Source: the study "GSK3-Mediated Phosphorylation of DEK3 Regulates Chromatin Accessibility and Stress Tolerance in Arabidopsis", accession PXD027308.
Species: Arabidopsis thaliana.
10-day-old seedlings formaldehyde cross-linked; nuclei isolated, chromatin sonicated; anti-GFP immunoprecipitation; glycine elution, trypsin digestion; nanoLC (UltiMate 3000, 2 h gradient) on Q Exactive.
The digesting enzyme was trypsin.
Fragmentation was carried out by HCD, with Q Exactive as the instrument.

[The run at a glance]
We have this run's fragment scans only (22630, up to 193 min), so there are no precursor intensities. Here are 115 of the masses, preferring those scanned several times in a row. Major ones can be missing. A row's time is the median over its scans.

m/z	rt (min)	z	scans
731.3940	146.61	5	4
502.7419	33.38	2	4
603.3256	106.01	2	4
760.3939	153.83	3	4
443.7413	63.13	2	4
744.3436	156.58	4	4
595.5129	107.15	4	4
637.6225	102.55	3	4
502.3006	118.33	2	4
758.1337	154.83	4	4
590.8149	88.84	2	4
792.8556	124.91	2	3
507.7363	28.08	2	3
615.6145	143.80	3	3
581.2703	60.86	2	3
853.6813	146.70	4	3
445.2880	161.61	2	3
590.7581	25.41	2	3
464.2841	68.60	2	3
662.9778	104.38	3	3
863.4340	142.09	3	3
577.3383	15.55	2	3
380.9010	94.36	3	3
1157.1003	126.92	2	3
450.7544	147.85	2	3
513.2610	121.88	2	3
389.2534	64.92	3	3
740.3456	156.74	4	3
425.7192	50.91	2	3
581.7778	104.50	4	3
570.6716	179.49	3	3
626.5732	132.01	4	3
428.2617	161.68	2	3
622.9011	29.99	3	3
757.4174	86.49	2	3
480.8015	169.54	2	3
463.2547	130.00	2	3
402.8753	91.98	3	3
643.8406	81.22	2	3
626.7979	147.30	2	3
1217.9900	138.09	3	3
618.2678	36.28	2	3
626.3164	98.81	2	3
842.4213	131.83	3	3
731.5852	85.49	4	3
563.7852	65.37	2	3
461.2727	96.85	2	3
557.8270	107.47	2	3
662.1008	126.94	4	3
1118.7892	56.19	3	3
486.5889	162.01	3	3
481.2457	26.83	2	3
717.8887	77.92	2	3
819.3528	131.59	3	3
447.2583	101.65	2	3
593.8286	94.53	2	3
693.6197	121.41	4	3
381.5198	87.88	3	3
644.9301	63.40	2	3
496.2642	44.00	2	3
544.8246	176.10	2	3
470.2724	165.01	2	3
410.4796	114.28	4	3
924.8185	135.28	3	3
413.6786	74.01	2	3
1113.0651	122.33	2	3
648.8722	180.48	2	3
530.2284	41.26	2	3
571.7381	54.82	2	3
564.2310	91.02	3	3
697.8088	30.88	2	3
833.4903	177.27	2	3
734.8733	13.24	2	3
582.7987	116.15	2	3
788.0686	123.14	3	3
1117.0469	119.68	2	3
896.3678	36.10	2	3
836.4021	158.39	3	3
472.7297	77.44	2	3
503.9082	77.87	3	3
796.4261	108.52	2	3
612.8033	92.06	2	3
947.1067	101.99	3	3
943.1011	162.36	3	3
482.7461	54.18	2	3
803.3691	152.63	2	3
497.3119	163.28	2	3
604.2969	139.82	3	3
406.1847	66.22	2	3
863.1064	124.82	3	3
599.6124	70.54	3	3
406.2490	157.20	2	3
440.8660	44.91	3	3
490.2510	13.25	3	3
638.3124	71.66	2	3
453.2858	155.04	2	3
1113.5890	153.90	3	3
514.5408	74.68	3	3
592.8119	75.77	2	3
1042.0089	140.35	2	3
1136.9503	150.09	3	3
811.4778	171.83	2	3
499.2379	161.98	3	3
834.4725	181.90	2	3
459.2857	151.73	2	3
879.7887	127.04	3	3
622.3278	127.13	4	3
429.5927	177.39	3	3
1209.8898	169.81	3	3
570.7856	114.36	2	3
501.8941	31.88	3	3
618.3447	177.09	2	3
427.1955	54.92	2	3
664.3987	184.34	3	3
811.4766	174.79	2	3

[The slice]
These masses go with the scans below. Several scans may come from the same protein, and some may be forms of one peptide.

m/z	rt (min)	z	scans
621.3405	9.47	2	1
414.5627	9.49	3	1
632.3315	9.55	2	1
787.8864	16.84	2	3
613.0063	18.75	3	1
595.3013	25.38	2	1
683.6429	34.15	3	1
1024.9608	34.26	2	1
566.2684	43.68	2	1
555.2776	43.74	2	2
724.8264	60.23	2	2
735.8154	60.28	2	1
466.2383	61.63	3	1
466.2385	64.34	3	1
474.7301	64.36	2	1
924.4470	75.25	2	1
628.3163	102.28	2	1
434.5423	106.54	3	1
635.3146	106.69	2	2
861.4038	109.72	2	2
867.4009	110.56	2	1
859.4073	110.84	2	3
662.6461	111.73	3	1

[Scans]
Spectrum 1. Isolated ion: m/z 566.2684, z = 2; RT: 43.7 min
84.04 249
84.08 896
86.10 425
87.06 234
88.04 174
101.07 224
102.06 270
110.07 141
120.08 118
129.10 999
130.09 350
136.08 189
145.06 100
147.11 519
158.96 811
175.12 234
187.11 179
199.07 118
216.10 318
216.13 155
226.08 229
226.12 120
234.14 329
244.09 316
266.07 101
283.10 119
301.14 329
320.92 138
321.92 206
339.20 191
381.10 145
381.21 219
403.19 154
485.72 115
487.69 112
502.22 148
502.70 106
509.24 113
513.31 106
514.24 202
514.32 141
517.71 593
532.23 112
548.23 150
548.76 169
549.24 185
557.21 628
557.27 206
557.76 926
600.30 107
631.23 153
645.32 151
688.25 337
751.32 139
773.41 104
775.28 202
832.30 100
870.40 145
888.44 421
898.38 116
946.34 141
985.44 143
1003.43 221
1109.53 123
Identified fragments:
y1 +K 147.11
y2 +S 234.14
y3 +F 381.21
y4 +E(+21.98) 532.23
y5 +L 645.32
y6 +K 773.41
y7 +D 888.44
y8 2+ +E 509.24
b2 +NE 244.09
b5 +DKL 600.30
b6 +E(+21.98) 751.32
b7 +F 898.38
b8 +S 985.44
y1-H2O 129.10
y1-NH3 130.09
y2-H2O 216.13
b2-H2O 226.08
a1 87.06
a2 216.10
precursor-H2O 2+ 557.27
precursor-NH3 2+ 557.76
E-H2O immonium 84.04
K-NH3 immonium 84.08
L/I immonium 86.10
D immonium 88.04
E immonium 102.06
F immonium 120.08
ID: NEDKLEFSK and a sodium ion in place of a proton (+21.982 Da), position not fixed by the fragments (confidence 0.90)
From: Large ribosomal subunit protein eL8z (RPL7AA, P49692) (or a close relative)

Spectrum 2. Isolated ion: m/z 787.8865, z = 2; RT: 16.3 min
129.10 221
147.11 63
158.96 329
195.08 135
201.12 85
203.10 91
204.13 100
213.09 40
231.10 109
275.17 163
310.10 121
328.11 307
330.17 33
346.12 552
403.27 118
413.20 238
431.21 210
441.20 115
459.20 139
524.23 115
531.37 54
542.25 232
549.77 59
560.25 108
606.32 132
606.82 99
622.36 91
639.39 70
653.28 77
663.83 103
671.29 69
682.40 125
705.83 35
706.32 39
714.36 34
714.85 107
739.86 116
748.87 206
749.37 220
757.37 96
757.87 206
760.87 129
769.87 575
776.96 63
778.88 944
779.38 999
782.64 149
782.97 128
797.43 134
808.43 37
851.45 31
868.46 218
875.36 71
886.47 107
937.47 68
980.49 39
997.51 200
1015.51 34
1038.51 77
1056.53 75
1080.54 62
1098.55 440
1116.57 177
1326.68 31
Identified fragments: no ion series assigned
ID: unknown

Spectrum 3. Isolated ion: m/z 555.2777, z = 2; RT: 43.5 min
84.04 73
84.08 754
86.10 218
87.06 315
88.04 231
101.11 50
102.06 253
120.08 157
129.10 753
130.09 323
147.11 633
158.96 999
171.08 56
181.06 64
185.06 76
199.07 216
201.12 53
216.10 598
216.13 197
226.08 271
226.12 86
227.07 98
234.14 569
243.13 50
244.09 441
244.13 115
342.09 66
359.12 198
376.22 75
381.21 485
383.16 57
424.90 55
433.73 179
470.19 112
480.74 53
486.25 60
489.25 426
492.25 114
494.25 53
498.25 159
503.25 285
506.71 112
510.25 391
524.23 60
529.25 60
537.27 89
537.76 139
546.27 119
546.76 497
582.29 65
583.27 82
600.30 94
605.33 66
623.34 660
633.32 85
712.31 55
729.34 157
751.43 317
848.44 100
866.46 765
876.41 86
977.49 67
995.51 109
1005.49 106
Compared with scan 1, the neutral mass is about 21.98 Da lighter. Shared peaks include scan 1's b2, b5, y1, y2 and y3. Shifted by that mass: that scan's b6 to 729.34, b7 to 876.41, y4 to 510.25, y5 to 623.34, y6 to 751.43.
Identified fragments:
y1 +K 147.11
y2 +S 234.14
y3 +F 381.21
y4 +E 510.25
y5 +L 623.34
y6 +K 751.43
y6 2+ 376.22
y7 +D 866.46
y7 2+ 433.73
y8 +E 995.51
y8 2+ 498.25
b2 +NE 244.09
b3 +D 359.12
b5 +KL 600.30
b6 +E 729.34
b7 +F 876.41
y1-H2O 129.10
y1-NH3 130.09
y2-H2O 216.13
y4-H2O 492.25
y5-H2O 605.33
y7-H2O 848.44
y8-H2O 977.49
y8-H2O 2+ 489.25
b2-H2O 226.08
b2-NH3 227.07
b3-NH3 342.09
b4-NH3 470.19
b5-H2O 582.29
b5-NH3 583.27
b6-NH3 712.31
a1 87.06
a2 216.10
precursor-H2O 2+ 546.27
precursor-NH3 2+ 546.76
int LE 243.13
int DK 244.13
int EDKL 486.25
E-H2O immonium 84.04
K-NH3 immonium 84.08
L/I immonium 86.10
D immonium 88.04
K immonium 101.11
E immonium 102.06
F immonium 120.08
ID: NEDKLEFSK (confidence 0.99)
From: Large ribosomal subunit protein eL8z (RPL7AA, P49692) (or a close relative)

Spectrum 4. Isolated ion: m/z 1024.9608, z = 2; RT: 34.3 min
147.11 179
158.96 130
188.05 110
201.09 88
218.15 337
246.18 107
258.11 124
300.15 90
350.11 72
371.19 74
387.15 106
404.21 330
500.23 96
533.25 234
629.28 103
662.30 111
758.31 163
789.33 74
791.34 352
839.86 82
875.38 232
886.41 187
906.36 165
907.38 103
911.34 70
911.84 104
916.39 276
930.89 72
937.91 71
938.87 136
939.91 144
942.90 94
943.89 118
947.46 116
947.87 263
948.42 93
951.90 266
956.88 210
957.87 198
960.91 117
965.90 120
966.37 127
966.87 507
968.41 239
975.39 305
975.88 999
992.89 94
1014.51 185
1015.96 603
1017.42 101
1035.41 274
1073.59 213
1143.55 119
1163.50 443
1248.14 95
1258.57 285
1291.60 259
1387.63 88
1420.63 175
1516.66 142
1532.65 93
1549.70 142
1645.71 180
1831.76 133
Identified fragments:
y1 +K 147.11
y2 +A 218.15
y4 +GE 404.21
y5 +E 533.25
y6 +E 662.30
y7 +E 791.34
y8 +D 906.36
y9 +E 1035.41
y10 +K 1163.50
y11 +K 1291.60
y12 +E 1420.63
y13 +E 1549.70
y14 2+ +E 839.86
y15 2+ +A 875.38
y16 2+ +E 939.91
y17 2+ +G 968.41
b3 +IGE 300.15
b4 +A 371.19
b5 +E 500.23
b6 +E 629.28
b7 +E 758.31
b8 +K 886.41
b9 +K 1014.51
b10 +E 1143.55
b11 +D 1258.57
b12 +E 1387.63
b13 +E 1516.66
b14 +E 1645.71
b16 +GE 1831.76
b16 2+ 916.39
b17 2+ +A 951.90
y13-NH3 1532.65
y16-H2O 2+ 930.89
b16-H2O 2+ 907.38
b17-H2O 2+ 942.90
precursor-H2O 2+ 1015.96
int EA 201.09
int GEA 258.11
int GEAE 387.15
ID: IGEAEEEKKEDEEEGEAK (confidence 0.99)
From: DEK domain-containing chromatin-associated protein 2 (DEK2, Q84JB7)

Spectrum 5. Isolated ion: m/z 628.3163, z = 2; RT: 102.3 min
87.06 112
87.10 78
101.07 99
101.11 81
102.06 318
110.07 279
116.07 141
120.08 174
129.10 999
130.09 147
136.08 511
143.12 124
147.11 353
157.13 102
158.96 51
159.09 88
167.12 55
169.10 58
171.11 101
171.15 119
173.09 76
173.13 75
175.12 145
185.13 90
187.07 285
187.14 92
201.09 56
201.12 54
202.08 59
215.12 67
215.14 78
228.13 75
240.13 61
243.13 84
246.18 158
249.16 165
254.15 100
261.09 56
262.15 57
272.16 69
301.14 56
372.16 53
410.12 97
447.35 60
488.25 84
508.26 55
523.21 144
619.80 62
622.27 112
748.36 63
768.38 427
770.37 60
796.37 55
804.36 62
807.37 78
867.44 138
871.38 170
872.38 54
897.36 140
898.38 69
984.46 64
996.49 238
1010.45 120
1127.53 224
Identified fragments:
y1 +K 147.11
y2 +V 246.18
y4 +C[+45.9877]I 508.26
y6 +PY 768.38
y7 +V 867.44
y8 +E 996.49
y9 +M 1127.53
b4 488.25
b6 +PY 748.36
b7 +C[+45.9877] 897.36
b8 +I 1010.45
y1-H2O 129.10
y1-NH3 130.09
b3-NH3 372.16
a1 101.11
precursor-NH3 2+ 619.80
int PYC[+45.9877] 410.12
int PYC[+45.9877]I 523.21
int PYC[+45.9877]IV 622.27
E immonium 102.06
Y immonium 136.08
ID: KMEVPYC[+45.9877]IVK (confidence 0.90)
From: Large ribosomal subunit protein eL8z (RPL7AA, P49692) (or a close relative)

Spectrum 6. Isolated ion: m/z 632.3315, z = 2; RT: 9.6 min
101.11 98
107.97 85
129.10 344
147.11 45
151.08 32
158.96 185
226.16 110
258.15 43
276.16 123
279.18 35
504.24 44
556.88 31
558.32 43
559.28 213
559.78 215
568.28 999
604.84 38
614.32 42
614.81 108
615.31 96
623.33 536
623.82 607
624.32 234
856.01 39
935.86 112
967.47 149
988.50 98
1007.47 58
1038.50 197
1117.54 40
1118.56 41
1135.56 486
Identified fragments:
y1 +K 147.11
y2 +E 276.16
y8 967.47
y9 +A 1038.50
y10 +P 1135.56
y10 2+ 568.28
b2 +KP 226.16
b9 988.50
b10 +E 1117.54
b10 2+ 559.28
y1-H2O 129.10
y2-H2O 258.15
y10-NH3 2+ 559.78
b3-H2O 279.18
a1 101.11
precursor-H2O 2+ 623.33
precursor-NH3 2+ 623.82
ID: KPASEKPVEEK and a sodium ion in place of a proton (+21.982 Da), position not fixed by the fragments (confidence 0.90)
From: Histone H2B.11 (At5g59910, P40283)

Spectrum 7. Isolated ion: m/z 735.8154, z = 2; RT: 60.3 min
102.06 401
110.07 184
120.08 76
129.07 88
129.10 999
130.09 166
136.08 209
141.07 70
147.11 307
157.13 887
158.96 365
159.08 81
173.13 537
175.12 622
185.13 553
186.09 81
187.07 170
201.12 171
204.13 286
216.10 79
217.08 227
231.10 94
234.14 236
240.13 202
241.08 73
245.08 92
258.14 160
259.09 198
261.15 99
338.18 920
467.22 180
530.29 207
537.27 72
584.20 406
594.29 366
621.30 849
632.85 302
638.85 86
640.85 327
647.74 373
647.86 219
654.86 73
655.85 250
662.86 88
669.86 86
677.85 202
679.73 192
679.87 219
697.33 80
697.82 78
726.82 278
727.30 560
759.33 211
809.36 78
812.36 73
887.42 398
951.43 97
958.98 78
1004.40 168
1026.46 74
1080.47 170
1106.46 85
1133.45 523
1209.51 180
Identified fragments:
y1 +R 175.12
y2 +Y 338.18
y3 +E 467.22
y5 +YE 759.33
y6 +K 887.42
b2 +AN 186.09
b5 +FND(+21.98) 584.20
b8 +KYE 1004.40
b9 +E 1133.45
precursor-H2O 2+ 726.82
precursor-NH3 2+ 727.30
E immonium 102.06
F immonium 120.08
Y immonium 136.08
ID: ANFNDKYEEYR and a sodium ion in place of a proton (+21.982 Da), position not fixed by the fragments (confidence 0.90)
From: Large ribosomal subunit protein eL8z (RPL7AA, P49692) (or a close relative)

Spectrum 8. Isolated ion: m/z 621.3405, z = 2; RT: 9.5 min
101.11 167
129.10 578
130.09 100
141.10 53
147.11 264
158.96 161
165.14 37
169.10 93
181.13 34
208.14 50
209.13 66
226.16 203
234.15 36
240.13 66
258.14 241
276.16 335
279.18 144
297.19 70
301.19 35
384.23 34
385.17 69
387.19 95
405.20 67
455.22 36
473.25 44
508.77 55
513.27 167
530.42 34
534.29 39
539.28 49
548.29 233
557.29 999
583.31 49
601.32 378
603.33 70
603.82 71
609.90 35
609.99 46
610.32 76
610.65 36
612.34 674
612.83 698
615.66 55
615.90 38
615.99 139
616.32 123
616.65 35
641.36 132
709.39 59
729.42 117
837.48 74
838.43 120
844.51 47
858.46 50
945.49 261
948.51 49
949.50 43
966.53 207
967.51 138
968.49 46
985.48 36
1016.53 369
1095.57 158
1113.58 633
Against scan 6, this peptide measures about 21.98 Da lighter. Recurring here: scan 6's b2, y1 and y2. Moved by the same mass, divided by the ion's charge: scan 6's b9 to 966.53, b10 to 1095.57, b10 2+ to 548.29, y8 to 945.49, y9 to 1016.53.
Identified fragments:
y1 +K 147.11
y2 +E 276.16
y3 +E 405.20
y5 +PV 601.32
y6 +K 729.42
y7 +E 858.46
y8 +S 945.49
y8 2+ 473.25
y9 +A 1016.53
y9 2+ 508.77
y10 +P 1113.58
y10 2+ 557.29
b2 +KP 226.16
b3 +A 297.19
b4 +S 384.23
b5 +E 513.27
b6 +K 641.36
b8 +PV 837.48
b9 +E 966.53
b10 +E 1095.57
b10 2+ 548.29
y1-H2O 129.10
y1-NH3 130.09
y2-H2O 258.14
y3-H2O 387.19
y5-H2O 583.31
b2-H2O 208.14
b2-NH3 209.13
b3-H2O 279.18
b9-H2O 948.51
b9-NH3 949.50
b10-H2O 2+ 539.28
a1 101.11
precursor-H2O 2+ 612.34
precursor-NH3 2+ 612.83
int PA-CO 141.10
int PA 169.10
int PASE 385.17
int PVEE 455.22
int PASEKP 610.32
ID: KPASEKPVEEK (confidence 0.99)
From: Histone H2B.11 (At5g59910, P40283)

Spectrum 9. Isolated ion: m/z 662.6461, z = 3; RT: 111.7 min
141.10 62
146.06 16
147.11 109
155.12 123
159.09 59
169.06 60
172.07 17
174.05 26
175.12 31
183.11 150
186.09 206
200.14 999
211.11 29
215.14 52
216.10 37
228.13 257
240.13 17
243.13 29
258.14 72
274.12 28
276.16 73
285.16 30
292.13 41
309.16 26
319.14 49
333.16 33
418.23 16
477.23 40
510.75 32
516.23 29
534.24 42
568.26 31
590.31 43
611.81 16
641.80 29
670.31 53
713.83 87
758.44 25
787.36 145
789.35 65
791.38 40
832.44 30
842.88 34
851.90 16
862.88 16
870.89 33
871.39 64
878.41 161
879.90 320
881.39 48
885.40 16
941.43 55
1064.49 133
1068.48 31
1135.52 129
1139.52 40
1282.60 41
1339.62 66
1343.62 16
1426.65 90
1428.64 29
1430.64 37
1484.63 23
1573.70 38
Identified fragments:
y1 +K 147.11
y2 +E 276.16
y4 +EE 534.24
y6 +EK 791.38
y7 +S 878.41
y8 +W 1064.49
y9 +A 1135.52
y9 2+ 568.26
y10 +F 1282.60
y10 2+ 641.80
y11 +G 1339.62
y11 2+ 670.31
y12 +S 1426.65
y12 2+ 713.83
y13 +F 1573.70
y13 2+ 787.36
y15 2+ +GQ 879.90
b2 +NI 228.13
b3 +G 285.16
y2-H2O 258.14
y4-H2O 516.23
y14-NH3 2+ 842.88
y15-H2O 2+ 870.89
y15-NH3 2+ 871.39
b2-NH3 211.11
a2 200.14
int GQ 186.09
int WS 274.12
int FSG 292.13
int GQF 333.16
W immonium 159.09
ID: NIGQFSGFAWSEKEEEK (confidence 0.99)
From: DEK domain-containing chromatin-associated protein 2 (DEK2, Q84JB7)

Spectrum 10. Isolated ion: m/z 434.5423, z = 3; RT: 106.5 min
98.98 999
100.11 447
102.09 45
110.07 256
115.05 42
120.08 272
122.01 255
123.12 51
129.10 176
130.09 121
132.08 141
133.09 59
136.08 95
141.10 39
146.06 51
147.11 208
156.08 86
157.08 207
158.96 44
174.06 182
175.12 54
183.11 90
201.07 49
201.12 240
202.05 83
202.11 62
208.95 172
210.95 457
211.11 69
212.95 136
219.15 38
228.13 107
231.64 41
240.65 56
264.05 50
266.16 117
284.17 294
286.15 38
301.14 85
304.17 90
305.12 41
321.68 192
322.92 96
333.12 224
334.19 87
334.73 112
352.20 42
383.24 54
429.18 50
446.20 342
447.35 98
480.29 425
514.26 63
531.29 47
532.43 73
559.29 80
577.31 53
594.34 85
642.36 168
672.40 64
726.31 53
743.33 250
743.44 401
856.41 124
Identified fragments:
y1 +K 147.11
y2 +H 284.17
y3 +V 383.24
y4 +P 480.29
y4 2+ 240.65
y5 +N 594.34
y6 +C[+45.9877] 743.33
y7 +I 856.41
b2 +IN 228.13
b3 +W[+31.9898] 446.20
b4 +I 559.29
y1-H2O 129.10
y1-NH3 130.09
y5-NH3 577.31
y6-NH3 726.31
b2-NH3 211.11
b3-NH3 429.18
a4 531.29
int PVH 334.19
H immonium 110.07
ID: INW[+31.9898]IC[+45.9877]NPVHK (confidence 0.40)
From: Large ribosomal subunit protein eL15z (RPL15A, O23515) (or a close relative), if the peptide is right

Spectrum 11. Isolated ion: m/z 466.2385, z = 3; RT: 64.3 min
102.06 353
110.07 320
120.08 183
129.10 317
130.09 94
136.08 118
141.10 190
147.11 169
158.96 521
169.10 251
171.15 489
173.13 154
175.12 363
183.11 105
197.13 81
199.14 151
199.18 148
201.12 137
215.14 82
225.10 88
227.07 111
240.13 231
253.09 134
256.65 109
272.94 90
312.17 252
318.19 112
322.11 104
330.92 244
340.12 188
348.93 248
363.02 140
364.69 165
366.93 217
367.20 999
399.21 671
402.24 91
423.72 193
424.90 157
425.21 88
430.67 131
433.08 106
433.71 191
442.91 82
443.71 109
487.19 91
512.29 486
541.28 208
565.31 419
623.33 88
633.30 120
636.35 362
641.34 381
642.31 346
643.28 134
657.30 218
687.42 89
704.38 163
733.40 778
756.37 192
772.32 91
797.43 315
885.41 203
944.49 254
Identified fragments:
y1 +R 175.12
y3 +SH 399.21
y4 +L 512.29
y4 2+ 256.65
y5 +E 641.34
y7 +GV 797.43
y8 +F 944.49
y9 2+ +H 541.28
y11 2+ +SD 642.31
b2 +LS 201.12
b6 657.30
b7 +V 756.37
b8 +E 885.41
y5-H2O 623.33
y11-H2O 2+ 633.30
b2-H2O 183.11
a2 173.13
int SDH-H2O 322.11
int SDH 340.12
int SDHF 487.19
E immonium 102.06
H immonium 110.07
F immonium 120.08
ID: LSDHFGVELSHR (confidence 0.99)
From: DEK domain-containing chromatin-associated protein 2 (DEK2, Q84JB7)

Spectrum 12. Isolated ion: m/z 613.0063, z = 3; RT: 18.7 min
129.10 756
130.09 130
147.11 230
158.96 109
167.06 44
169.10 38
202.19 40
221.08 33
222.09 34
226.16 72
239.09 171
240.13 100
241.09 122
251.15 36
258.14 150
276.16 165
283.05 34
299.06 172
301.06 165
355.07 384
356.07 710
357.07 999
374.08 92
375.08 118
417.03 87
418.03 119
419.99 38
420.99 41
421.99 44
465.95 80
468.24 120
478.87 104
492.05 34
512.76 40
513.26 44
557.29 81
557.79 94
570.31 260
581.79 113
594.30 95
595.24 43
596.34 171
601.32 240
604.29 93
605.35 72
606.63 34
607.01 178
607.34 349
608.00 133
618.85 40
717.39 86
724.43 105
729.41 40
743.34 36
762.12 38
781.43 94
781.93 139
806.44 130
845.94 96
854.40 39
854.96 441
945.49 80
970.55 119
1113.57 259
Compared with scan 8, the neutral mass is about 595.33 Da heavier. The peaks in common include that scan's b2, y1, y2, y5, y6, y8, y10 and y10 2+. Moved by the same mass, divided by the ion's charge: scan 8's b10 2+ to 845.94 (b15 2+ here), y9 2+ to 806.44 (y14 2+ here).
Identified fragments:
y1 +K 147.11
y2 +E 276.16
y5 +PVE 601.32
y6 +K 729.41
y8 +SE 945.49
y10 +PA 1113.57
y10 2+ 557.29
y14 2+ 806.44
y15 2+ +P 854.96
y15 3+ 570.31
b2 +KP 226.16
b5 +AEK(+42.01) 596.34
b6 +K 724.43
b11 2+ 618.85
b14 2+ +PVE 781.43
b15 2+ +E 845.94
y1-H2O 129.10
y1-NH3 130.09
y2-H2O 258.14
precursor-H2O 3+ 607.01
precursor-NH3 3+ 607.34
int PAEK(+42.01) 468.24
y10 2+ iso1 557.79
b14 2+ iso1 781.93
ID: KPAEK(+42.01)KPASEKPVEEK (confidence 0.65)
From: Histone H2B.11 (At5g59910, P40283), if the peptide is right

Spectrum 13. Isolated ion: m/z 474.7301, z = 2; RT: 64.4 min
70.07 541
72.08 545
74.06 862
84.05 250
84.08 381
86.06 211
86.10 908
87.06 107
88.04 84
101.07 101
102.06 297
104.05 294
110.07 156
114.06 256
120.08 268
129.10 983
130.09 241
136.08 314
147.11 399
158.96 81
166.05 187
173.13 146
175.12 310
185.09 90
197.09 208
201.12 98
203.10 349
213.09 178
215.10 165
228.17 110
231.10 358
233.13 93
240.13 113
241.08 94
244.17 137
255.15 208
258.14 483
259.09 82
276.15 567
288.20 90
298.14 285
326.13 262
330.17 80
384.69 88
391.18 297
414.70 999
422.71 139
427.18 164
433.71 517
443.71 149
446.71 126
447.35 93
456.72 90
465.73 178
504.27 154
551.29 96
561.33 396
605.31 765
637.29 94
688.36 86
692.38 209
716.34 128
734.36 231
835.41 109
Identified fragments:
y1 +K 147.11
y2 +E 276.15
y3 +D 391.18
y4 +L 504.27
y5 +T 605.31
y6 +E 734.36
y7 +T 835.41
b1 +(+42.01)-A 114.06
b2 +T 215.10
y1-H2O 129.10
y1-NH3 130.09
y2-H2O 258.14
y6-H2O 716.34
b2-H2O 197.09
b3-H2O 326.13
b4-H2O 427.18
a1 86.06
precursor-H2O 2+ 465.73
int TLD 330.17
T immonium 74.06
E-H2O immonium 84.05
K-NH3 immonium 84.08
L/I immonium 86.10
D immonium 88.04
E immonium 102.06
ID: (+42.01)-ATETLDEK (confidence 0.99)
From: DEK domain-containing chromatin-associated protein 2 (DEK2, Q84JB7)

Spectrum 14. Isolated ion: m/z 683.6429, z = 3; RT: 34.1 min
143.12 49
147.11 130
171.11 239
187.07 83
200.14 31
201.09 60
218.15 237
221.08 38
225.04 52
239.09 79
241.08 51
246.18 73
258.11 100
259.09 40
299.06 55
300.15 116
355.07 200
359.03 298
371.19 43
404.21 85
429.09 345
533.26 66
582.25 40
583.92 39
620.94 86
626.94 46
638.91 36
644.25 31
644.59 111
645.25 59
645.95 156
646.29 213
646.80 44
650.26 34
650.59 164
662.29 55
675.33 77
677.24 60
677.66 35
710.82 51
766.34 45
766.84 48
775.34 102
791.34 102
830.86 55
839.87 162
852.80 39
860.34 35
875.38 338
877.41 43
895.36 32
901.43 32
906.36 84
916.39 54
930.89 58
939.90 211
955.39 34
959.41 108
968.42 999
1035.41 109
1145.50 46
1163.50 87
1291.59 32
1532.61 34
Same neutral mass as scan 4, at another charge and at about the same time. The peaks in common include that scan's y8, y9, y10, y11, y14 2+, y15 2+, y16 2+ and y17 2+.
Identified fragments:
y1 +K 147.11
y2 +A 218.15
y4 +GE 404.21
y5 +E 533.26
y6 +E 662.29
y7 +E 791.34
y8 +D 906.36
y9 +E 1035.41
y10 +K 1163.50
y10 2+ 582.25
y11 +K 1291.59
y12 2+ +E 710.82
y13 2+ +E 775.34
y14 2+ +E 839.87
y15 2+ +A 875.38
y15 3+ 583.92
y16 2+ +E 939.90
y16 3+ 626.94
y17 2+ +G 968.42
y17 3+ 645.95
b2 +IG 171.11
b3 +E 300.15
b4 +A 371.19
b16 2+ 916.39
y2-H2O 200.14
y10-H2O 1145.50
y13-H2O 2+ 766.34
y13-NH3 2+ 766.84
y14-H2O 2+ 830.86
y16-H2O 2+ 930.89
y17-H2O 2+ 959.41
a2 143.12
int GE 187.07
int EA 201.09
int EE-H2O 241.08
int GEA 258.11
int EE 259.09
y17 3+ iso1 646.29
ID: IGEAEEEKKEDEEEGEAK (confidence 0.99)
From: DEK domain-containing chromatin-associated protein 2 (DEK2, Q84JB7)

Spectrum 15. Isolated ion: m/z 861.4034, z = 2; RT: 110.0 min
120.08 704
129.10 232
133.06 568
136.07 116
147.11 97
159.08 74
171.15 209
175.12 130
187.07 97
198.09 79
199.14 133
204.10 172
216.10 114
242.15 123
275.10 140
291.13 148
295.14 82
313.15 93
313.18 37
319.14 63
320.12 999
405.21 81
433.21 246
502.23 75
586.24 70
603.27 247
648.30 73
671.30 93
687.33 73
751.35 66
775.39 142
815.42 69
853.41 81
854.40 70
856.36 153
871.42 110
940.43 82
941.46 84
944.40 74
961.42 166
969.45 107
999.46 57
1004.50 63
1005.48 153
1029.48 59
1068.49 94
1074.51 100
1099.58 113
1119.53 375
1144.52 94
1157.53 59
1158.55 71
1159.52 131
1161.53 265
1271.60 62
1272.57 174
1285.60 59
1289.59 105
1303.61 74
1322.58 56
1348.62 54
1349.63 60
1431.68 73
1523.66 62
Identified fragments:
y1 +K 147.11
y7 856.36
y8 +L 969.45
y9 +W(+3.99) 1159.52
y10 +Y 1322.58
y12 +NS 1523.66
b2 +VV 199.14
b3 +N 313.18
y1-H2O 129.10
a2 171.15
Y immonium 136.07
ID: VVNSYW(+3.99)LNEDSTYK (confidence 0.40)
From: Large ribosomal subunit protein eL15z (RPL15A, O23515) (or a close relative), if the peptide is right

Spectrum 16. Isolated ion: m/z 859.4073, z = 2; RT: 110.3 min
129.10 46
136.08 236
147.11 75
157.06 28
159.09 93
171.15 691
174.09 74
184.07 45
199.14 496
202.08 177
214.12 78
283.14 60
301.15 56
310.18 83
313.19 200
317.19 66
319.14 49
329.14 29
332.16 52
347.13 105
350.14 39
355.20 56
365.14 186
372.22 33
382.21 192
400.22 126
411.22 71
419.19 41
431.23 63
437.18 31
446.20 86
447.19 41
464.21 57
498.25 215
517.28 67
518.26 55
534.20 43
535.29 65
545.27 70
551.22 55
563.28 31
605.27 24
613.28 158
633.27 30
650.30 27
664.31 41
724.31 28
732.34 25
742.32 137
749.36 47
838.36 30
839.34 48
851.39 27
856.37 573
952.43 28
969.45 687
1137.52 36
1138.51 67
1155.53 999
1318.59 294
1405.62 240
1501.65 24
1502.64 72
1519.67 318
Identified fragments:
y1 +K 147.11
y2 +Y 310.18
y3 +T 411.22
y4 +S 498.25
y5 +D 613.28
y6 +E 742.32
y7 +N 856.37
y8 +L 969.45
y9 +W 1155.53
y10 +Y 1318.59
y11 +S 1405.62
y12 +N 1519.67
b2 +VV 199.14
b3 +N 313.19
b4 +S 400.22
b5 +Y 563.28
b6 +W 749.36
y1-H2O 129.10
y6-H2O 724.31
y7-H2O 838.36
y7-NH3 839.34
y8-NH3 952.43
y9-H2O 1137.52
y9-NH3 1138.51
y12-H2O 1501.65
y12-NH3 1502.64
b4-H2O 382.21
b5-H2O 545.27
b6-NH3 732.34
a2 171.15
a4 372.22
a5 535.29
int NS-CO 174.09
int NS-H2O 184.07
int NS 202.08
int VN 214.12
int VNS-H2O 283.14
int VNS 301.15
int NSY-H2O 347.13
int NSY 365.14
int SYW 437.18
int VNSY 464.21
int NSYW 551.22
Y immonium 136.08
W immonium 159.09
ID: VVNSYWLNEDSTYK (confidence 0.99)
From: Large ribosomal subunit protein eL15z (RPL15A, O23515) (or a close relative)

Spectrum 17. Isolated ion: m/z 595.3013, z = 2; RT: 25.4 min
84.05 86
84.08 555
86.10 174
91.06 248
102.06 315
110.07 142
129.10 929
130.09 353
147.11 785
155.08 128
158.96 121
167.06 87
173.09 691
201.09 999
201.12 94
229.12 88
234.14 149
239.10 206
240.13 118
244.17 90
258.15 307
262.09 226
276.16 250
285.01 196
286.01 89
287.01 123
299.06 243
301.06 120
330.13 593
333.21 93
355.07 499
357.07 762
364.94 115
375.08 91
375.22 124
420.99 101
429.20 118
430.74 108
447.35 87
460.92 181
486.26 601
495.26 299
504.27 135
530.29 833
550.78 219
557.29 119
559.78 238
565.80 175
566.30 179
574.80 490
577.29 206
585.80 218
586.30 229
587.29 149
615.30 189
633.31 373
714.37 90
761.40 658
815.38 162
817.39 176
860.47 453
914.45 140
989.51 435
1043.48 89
Identified fragments:
y1 +K 147.11
y2 +E 276.16
y3 +V 375.22
y4 +E 504.27
y5 +E 633.31
y6 +K 761.40
y7 +V 860.47
y7 2+ 430.74
y8 +E 989.51
y8 2+ 495.26
y9 2+ +E 559.78
b2 +AE 201.09
b3 +E 330.13
b4 +V 429.20
b5 +K 557.29
b7 +EE 815.38
b8 +V 914.45
y1-H2O 129.10
y1-NH3 130.09
y2-H2O 258.15
y4-H2O 486.26
y5-H2O 615.30
y9-H2O 2+ 550.78
a2 173.09
precursor-H2O 2+ 586.30
int EV-CO 201.12
int EV 229.12
E-H2O immonium 84.05
K-NH3 immonium 84.08
E immonium 102.06
ID: AEEVKEEVEK (confidence 0.99)
From: Protein HEAT INTOLERANT 4 (HIT4, A2RVJ8)

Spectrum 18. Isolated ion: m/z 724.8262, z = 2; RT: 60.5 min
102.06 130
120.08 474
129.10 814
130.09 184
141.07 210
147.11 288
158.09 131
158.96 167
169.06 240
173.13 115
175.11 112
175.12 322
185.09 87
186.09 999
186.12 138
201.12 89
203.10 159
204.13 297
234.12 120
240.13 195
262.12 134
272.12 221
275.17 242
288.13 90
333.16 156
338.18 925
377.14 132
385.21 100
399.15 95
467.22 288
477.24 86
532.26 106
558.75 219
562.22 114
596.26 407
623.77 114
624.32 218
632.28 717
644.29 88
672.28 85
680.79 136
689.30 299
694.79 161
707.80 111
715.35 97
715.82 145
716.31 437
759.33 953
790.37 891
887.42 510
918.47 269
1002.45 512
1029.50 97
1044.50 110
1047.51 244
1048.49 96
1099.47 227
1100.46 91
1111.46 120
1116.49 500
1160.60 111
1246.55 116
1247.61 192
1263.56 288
Against scan 7, this peptide measures about 21.98 Da lighter. Shared peaks include that scan's b2, y1, y2, y3, y5 and y6. Shifted by that mass: scan 7's b5 to 562.22, b9 to 1111.46.
Identified fragments:
y1 +R 175.12
y2 +Y 338.18
y3 +E 467.22
y4 +E 596.26
y5 +Y 759.33
y6 +K 887.42
y7 +D 1002.45
y8 +N 1116.49
y8 2+ 558.75
y9 +F 1263.56
y9 2+ 632.28
y10 2+ +N 689.30
b2 +AN 186.09
b3 +F 333.16
b5 +ND 562.22
b9 1111.46
y8-NH3 1099.47
y9-NH3 2+ 623.77
y10-NH3 2+ 680.79
b2-NH3 169.06
a2 158.09
precursor-H2O 2+ 715.82
precursor-NH3 2+ 716.31
int NF-CO 234.12
int NF 262.12
int FND 377.14
E immonium 102.06
F immonium 120.08
ID: ANFNDKYEEYR (confidence 0.99)
From: Large ribosomal subunit protein eL8z (RPL7AA, P49692) (or a close relative)
Probably mixed in: TTSLEKPSEAMAGK/2 at m/z 725.37, with y1 147.11, b2 203.10, y2 204.13, y3 275.17, y5 477.24, b5 532.26, y8 790.37, y9 918.47, y10 1047.51, y11 1160.60

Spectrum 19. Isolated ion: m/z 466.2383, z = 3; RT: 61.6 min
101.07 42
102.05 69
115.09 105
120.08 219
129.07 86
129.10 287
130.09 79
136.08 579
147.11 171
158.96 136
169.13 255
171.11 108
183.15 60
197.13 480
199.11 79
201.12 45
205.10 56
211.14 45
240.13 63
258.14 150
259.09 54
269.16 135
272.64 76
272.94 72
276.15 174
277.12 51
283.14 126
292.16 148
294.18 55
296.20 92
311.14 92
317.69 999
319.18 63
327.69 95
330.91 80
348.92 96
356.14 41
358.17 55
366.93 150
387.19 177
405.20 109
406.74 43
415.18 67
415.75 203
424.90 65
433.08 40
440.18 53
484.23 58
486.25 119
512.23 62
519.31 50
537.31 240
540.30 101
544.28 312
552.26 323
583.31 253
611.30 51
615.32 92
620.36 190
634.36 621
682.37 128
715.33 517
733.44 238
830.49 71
Identified fragments:
y1 +K 147.11
y2 +E 276.15
y3 +E 405.20
y4 +F 552.26
y5 +Y 715.33
y5 2+ 358.17
b4 486.25
b5 +P 583.31
b5 2+ 292.16
b6 +V 682.37
y1-H2O 129.10
y1-NH3 130.09
y2-H2O 258.14
y3-H2O 387.19
y8-NH3 2+ 512.23
b2-NH3 211.14
int EEP 356.14
int YFE 440.18
E immonium 102.05
F immonium 120.08
Y immonium 136.08
ID: VKEEPVYFEEK (confidence 0.99)
From: Protein HEAT INTOLERANT 4 (HIT4, A2RVJ8)
Probably mixed in: TPLTATLSK/2 at m/z 466.28, with b2 199.11, y5 519.31, y6 620.36, y7 733.44, y8 830.49

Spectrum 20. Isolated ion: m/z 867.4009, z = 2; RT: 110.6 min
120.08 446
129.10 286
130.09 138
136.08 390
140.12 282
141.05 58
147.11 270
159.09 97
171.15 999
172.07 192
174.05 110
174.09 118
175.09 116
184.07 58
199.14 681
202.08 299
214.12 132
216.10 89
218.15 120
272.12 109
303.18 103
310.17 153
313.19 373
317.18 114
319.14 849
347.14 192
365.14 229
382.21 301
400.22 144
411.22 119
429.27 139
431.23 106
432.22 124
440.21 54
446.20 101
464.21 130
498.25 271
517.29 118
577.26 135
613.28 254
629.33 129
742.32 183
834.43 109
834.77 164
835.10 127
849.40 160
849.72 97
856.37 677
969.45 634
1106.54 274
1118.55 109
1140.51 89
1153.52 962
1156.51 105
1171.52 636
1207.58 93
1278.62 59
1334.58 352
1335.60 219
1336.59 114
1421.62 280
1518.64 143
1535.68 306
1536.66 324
Against scan 16, this peptide measures about 15.99 Da heavier. The peaks in common include scan 16's y1, y2, y3, y4, y5, y6, y7 and y8. Moved by the same mass: scan 16's y9 to 1171.52, y10 to 1334.58, y11 to 1421.62, y12 to 1535.68.
Identified fragments:
y1 +K 147.11
y2 +Y 310.17
y3 +T 411.22
y4 +S 498.25
y5 +D 613.28
y6 +E 742.32
y7 +N 856.37
y8 +L 969.45
y9 +W(+15.99) 1171.52
y10 +Y 1334.58
y11 +S 1421.62
y12 +N 1535.68
b2 +VV 199.14
b3 +N 313.19
b4 +S 400.22
y1-H2O 129.10
y1-NH3 130.09
y9-H2O 1153.52
y9-H2O 2+ 577.26
y12-NH3 1518.64
b4-H2O 382.21
a2 171.15
int NS-CO 174.09
int NS-H2O 184.07
int NS 202.08
int VN 214.12
int NSY-H2O 347.14
int NSY 365.14
int VNSY 464.21
Y immonium 136.08
W immonium 159.09
ID: VVNSYW(+15.99)LNEDSTYK (confidence 0.90)
From: Large ribosomal subunit protein eL15z (RPL15A, O23515) (or a close relative)

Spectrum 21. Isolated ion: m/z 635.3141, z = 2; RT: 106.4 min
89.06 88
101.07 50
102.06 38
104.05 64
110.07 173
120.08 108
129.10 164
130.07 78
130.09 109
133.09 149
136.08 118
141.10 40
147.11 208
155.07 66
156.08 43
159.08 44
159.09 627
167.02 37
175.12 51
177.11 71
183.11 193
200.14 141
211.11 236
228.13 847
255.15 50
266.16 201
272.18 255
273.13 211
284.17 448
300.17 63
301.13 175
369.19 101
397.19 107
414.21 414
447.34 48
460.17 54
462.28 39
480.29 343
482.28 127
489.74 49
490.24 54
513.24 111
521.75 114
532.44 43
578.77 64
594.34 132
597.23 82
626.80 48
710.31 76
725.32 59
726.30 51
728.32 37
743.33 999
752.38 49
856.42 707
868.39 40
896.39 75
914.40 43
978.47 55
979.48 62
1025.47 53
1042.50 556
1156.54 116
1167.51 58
Identified fragments:
y1 +K 147.11
y2 +H 284.17
y4 +PV 480.29
y5 +N 594.34
y6 +C[+45.9877] 743.33
y7 +I 856.42
y8 +W 1042.50
y8 2+ 521.75
y9 +N 1156.54
y9 2+ 578.77
b2 +IN 228.13
b3 +W 414.21
y1-H2O 129.10
y1-NH3 130.09
y2-H2O 266.16
y4-H2O 462.28
y6-NH3 726.30
y8-NH3 1025.47
y8-NH3 2+ 513.24
b2-NH3 211.11
b3-NH3 397.19
a2 200.14
precursor-NH3 2+ 626.80
int WI-CO 272.18
int NW-CO 273.13
int WI 300.17
int NW 301.13
int C[+45.9877]NPV 460.17
H immonium 110.07
W immonium 159.09
ID: INWIC[+45.9877]NPVHK (confidence 0.90)
From: Large ribosomal subunit protein eL15z (RPL15A, O23515) (or a close relative)

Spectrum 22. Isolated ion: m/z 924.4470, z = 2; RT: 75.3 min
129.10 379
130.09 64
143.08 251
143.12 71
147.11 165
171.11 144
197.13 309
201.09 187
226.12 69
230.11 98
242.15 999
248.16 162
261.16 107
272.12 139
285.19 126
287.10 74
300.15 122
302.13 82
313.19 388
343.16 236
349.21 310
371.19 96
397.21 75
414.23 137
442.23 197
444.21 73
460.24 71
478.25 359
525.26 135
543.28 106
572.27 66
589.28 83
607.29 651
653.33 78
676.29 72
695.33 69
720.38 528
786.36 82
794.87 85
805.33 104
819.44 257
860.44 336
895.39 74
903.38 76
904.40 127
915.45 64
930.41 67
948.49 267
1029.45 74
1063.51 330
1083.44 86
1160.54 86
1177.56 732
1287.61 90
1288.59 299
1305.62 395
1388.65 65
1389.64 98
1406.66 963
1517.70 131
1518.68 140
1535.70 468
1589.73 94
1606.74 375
Identified fragments:
y1 +K 147.11
y2 +T 248.16
y3 +T 349.21
y4 +E 478.25
y5 +E 607.29
y6 +I 720.38
y7 +V 819.44
y8 +E 948.49
y9 +D 1063.51
y10 +N 1177.56
y10 2+ 589.28
y11 +Q 1305.62
y12 +T 1406.66
y13 +E 1535.70
y14 +A 1606.74
b2 +AA 143.08
b3 +V 242.15
b4 +A 313.19
b5 +E 442.23
b6 +T 543.28
b10 1029.45
y1-H2O 129.10
y1-NH3 130.09
y4-H2O 460.24
y10-NH3 1160.54
y11-H2O 1287.61
y11-NH3 1288.59
y12-H2O 1388.65
y12-NH3 1389.64
y12-NH3 2+ 695.33
y13-H2O 1517.70
y13-NH3 1518.68
y14-H2O 2+ 794.87
b6-H2O 525.26
b7-H2O 653.33
a4 285.19
a5 414.23
int AV-CO 143.12
int AV 171.11
int AE 201.09
int TQ 230.11
int VAE 300.15
int AET 302.13
int AVAE 371.19
ID: AAVAETQNDEVIEETTK (confidence 0.99)
From: Protein HEAT INTOLERANT 4 (HIT4, A2RVJ8)

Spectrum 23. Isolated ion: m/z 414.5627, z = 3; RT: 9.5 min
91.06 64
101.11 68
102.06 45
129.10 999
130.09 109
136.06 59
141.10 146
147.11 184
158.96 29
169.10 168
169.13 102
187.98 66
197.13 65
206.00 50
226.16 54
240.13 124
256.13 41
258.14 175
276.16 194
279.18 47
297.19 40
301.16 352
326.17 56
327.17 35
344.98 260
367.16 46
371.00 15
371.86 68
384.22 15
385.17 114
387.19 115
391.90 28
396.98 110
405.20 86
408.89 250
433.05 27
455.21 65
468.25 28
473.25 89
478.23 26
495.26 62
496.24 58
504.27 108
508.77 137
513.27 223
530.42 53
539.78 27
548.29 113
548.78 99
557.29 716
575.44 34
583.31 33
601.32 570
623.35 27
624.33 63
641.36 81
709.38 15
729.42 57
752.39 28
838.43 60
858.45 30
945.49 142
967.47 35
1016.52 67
The same neutral mass as scan 8, in a different charge state and at about the same time. Recurring here: scan 8's y5, y6, y7, y8, y8 2+, y9, y9 2+ and y10 2+.
Identified fragments:
y1 +K 147.11
y2 +E 276.16
y3 +E 405.20
y4 +V 504.27
y5 +P 601.32
y5 2+ 301.16
y6 +K 729.42
y7 +E 858.45
y8 +S 945.49
y8 2+ 473.25
y9 +A 1016.52
y9 2+ 508.77
y10 2+ +P 557.29
y10 3+ 371.86
b2 +KP 226.16
b3 +A 297.19
b4 +S 384.22
b5 +E 513.27
b6 +K 641.36
b10 2+ 548.29
y1-H2O 129.10
y1-NH3 130.09
y2-H2O 258.14
y3-H2O 387.19
y5-H2O 583.31
y10-NH3 2+ 548.78
b3-H2O 279.18
b5-H2O 495.26
b5-NH3 496.24
b6-H2O 623.35
b6-NH3 624.33
b10-NH3 2+ 539.78
a1 101.11
precursor-NH3 3+ 408.89
int PA-CO 141.10
int PA 169.10
int PV-CO 169.13
int PV 197.13
int PAS 256.13
int PVE 326.17
int PASE 385.17
int PVEE 455.21
E immonium 102.06
ID: KPASEKPVEEK (confidence 0.99)
From: Histone H2B.11 (At5g59910, P40283)

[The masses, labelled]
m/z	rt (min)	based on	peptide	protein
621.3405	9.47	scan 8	KPASEKPVEEK	At5g59910
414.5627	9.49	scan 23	KPASEKPVEEK	At5g59910
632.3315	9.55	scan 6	KPASEKPVEEK and a sodium ion in place of a proton (+21.982 Da), position not fixed by the fragments	At5g59910
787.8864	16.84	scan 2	not assigned	-
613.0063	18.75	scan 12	KPAEK(+42.01)KPASEKPVEEK (uncertain)	At5g59910, if the peptide is right
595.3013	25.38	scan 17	AEEVKEEVEK	HIT4
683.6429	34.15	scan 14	IGEAEEEKKEDEEEGEAK	DEK2
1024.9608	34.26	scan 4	IGEAEEEKKEDEEEGEAK	DEK2
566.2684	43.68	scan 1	NEDKLEFSK with a sodium ion in place of a proton (+21.982 Da); the site is not settled	RPL7AA (or a close relative)
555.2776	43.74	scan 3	NEDKLEFSK	RPL7AA (or a close relative)
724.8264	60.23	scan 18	ANFNDKYEEYR	RPL7AA (or a close relative)
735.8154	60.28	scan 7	ANFNDKYEEYR + a sodium ion in place of a proton (+21.982 Da) (site open)	RPL7AA (or a close relative)
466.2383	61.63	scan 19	VKEEPVYFEEK	HIT4
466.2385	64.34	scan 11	LSDHFGVELSHR	DEK2
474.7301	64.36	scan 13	(+42.01)-ATETLDEK	DEK2
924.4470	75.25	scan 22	AAVAETQNDEVIEETTK	HIT4
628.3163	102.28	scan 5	KMEVPYC[+45.9877]IVK	RPL7AA (or a close relative)
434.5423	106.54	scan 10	INW[+31.9898]IC[+45.9877]NPVHK (only a guess)	RPL15A (or a close relative), if the peptide is right
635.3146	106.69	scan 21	INWIC[+45.9877]NPVHK	RPL15A (or a close relative)
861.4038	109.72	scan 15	VVNSYW(+3.99)LNEDSTYK (only a guess)	RPL15A (or a close relative), if the peptide is right
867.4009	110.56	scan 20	VVNSYW(+15.99)LNEDSTYK	RPL15A (or a close relative)
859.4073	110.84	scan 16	VVNSYWLNEDSTYK	RPL15A (or a close relative)
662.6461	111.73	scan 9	NIGQFSGFAWSEKEEEK	DEK2

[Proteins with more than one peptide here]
- Scans 1, 3, 5, 7 and 18: 3 peptides of Large ribosomal subunit protein eL8z (RPL7AA, P49692). These scans cover residues 167-176, 200-208 and 215-225 of its 257 residues. Each could also come from a close relative.
- Scans 4, 9, 11, 13 and 14: 4 peptides of DEK domain-containing chromatin-associated protein 2 (DEK2, Q84JB7). These scans cover residues 2-9, 41-58, 174-190 and 457-468 of its 530 residues.
- Scans 16, 20 and 21: 2 peptides of Large ribosomal subunit protein eL15z (RPL15A, O23515). These scans cover residues 115-128 and 148-157 of its 204 residues. Each could also come from a close relative. Scans 10 and 15 may belong here too.
- Scans 17, 19 and 22: 3 peptides of Protein HEAT INTOLERANT 4 (HIT4, A2RVJ8). These scans cover residues 17-33, 87-96 and 134-144 of its 434 residues.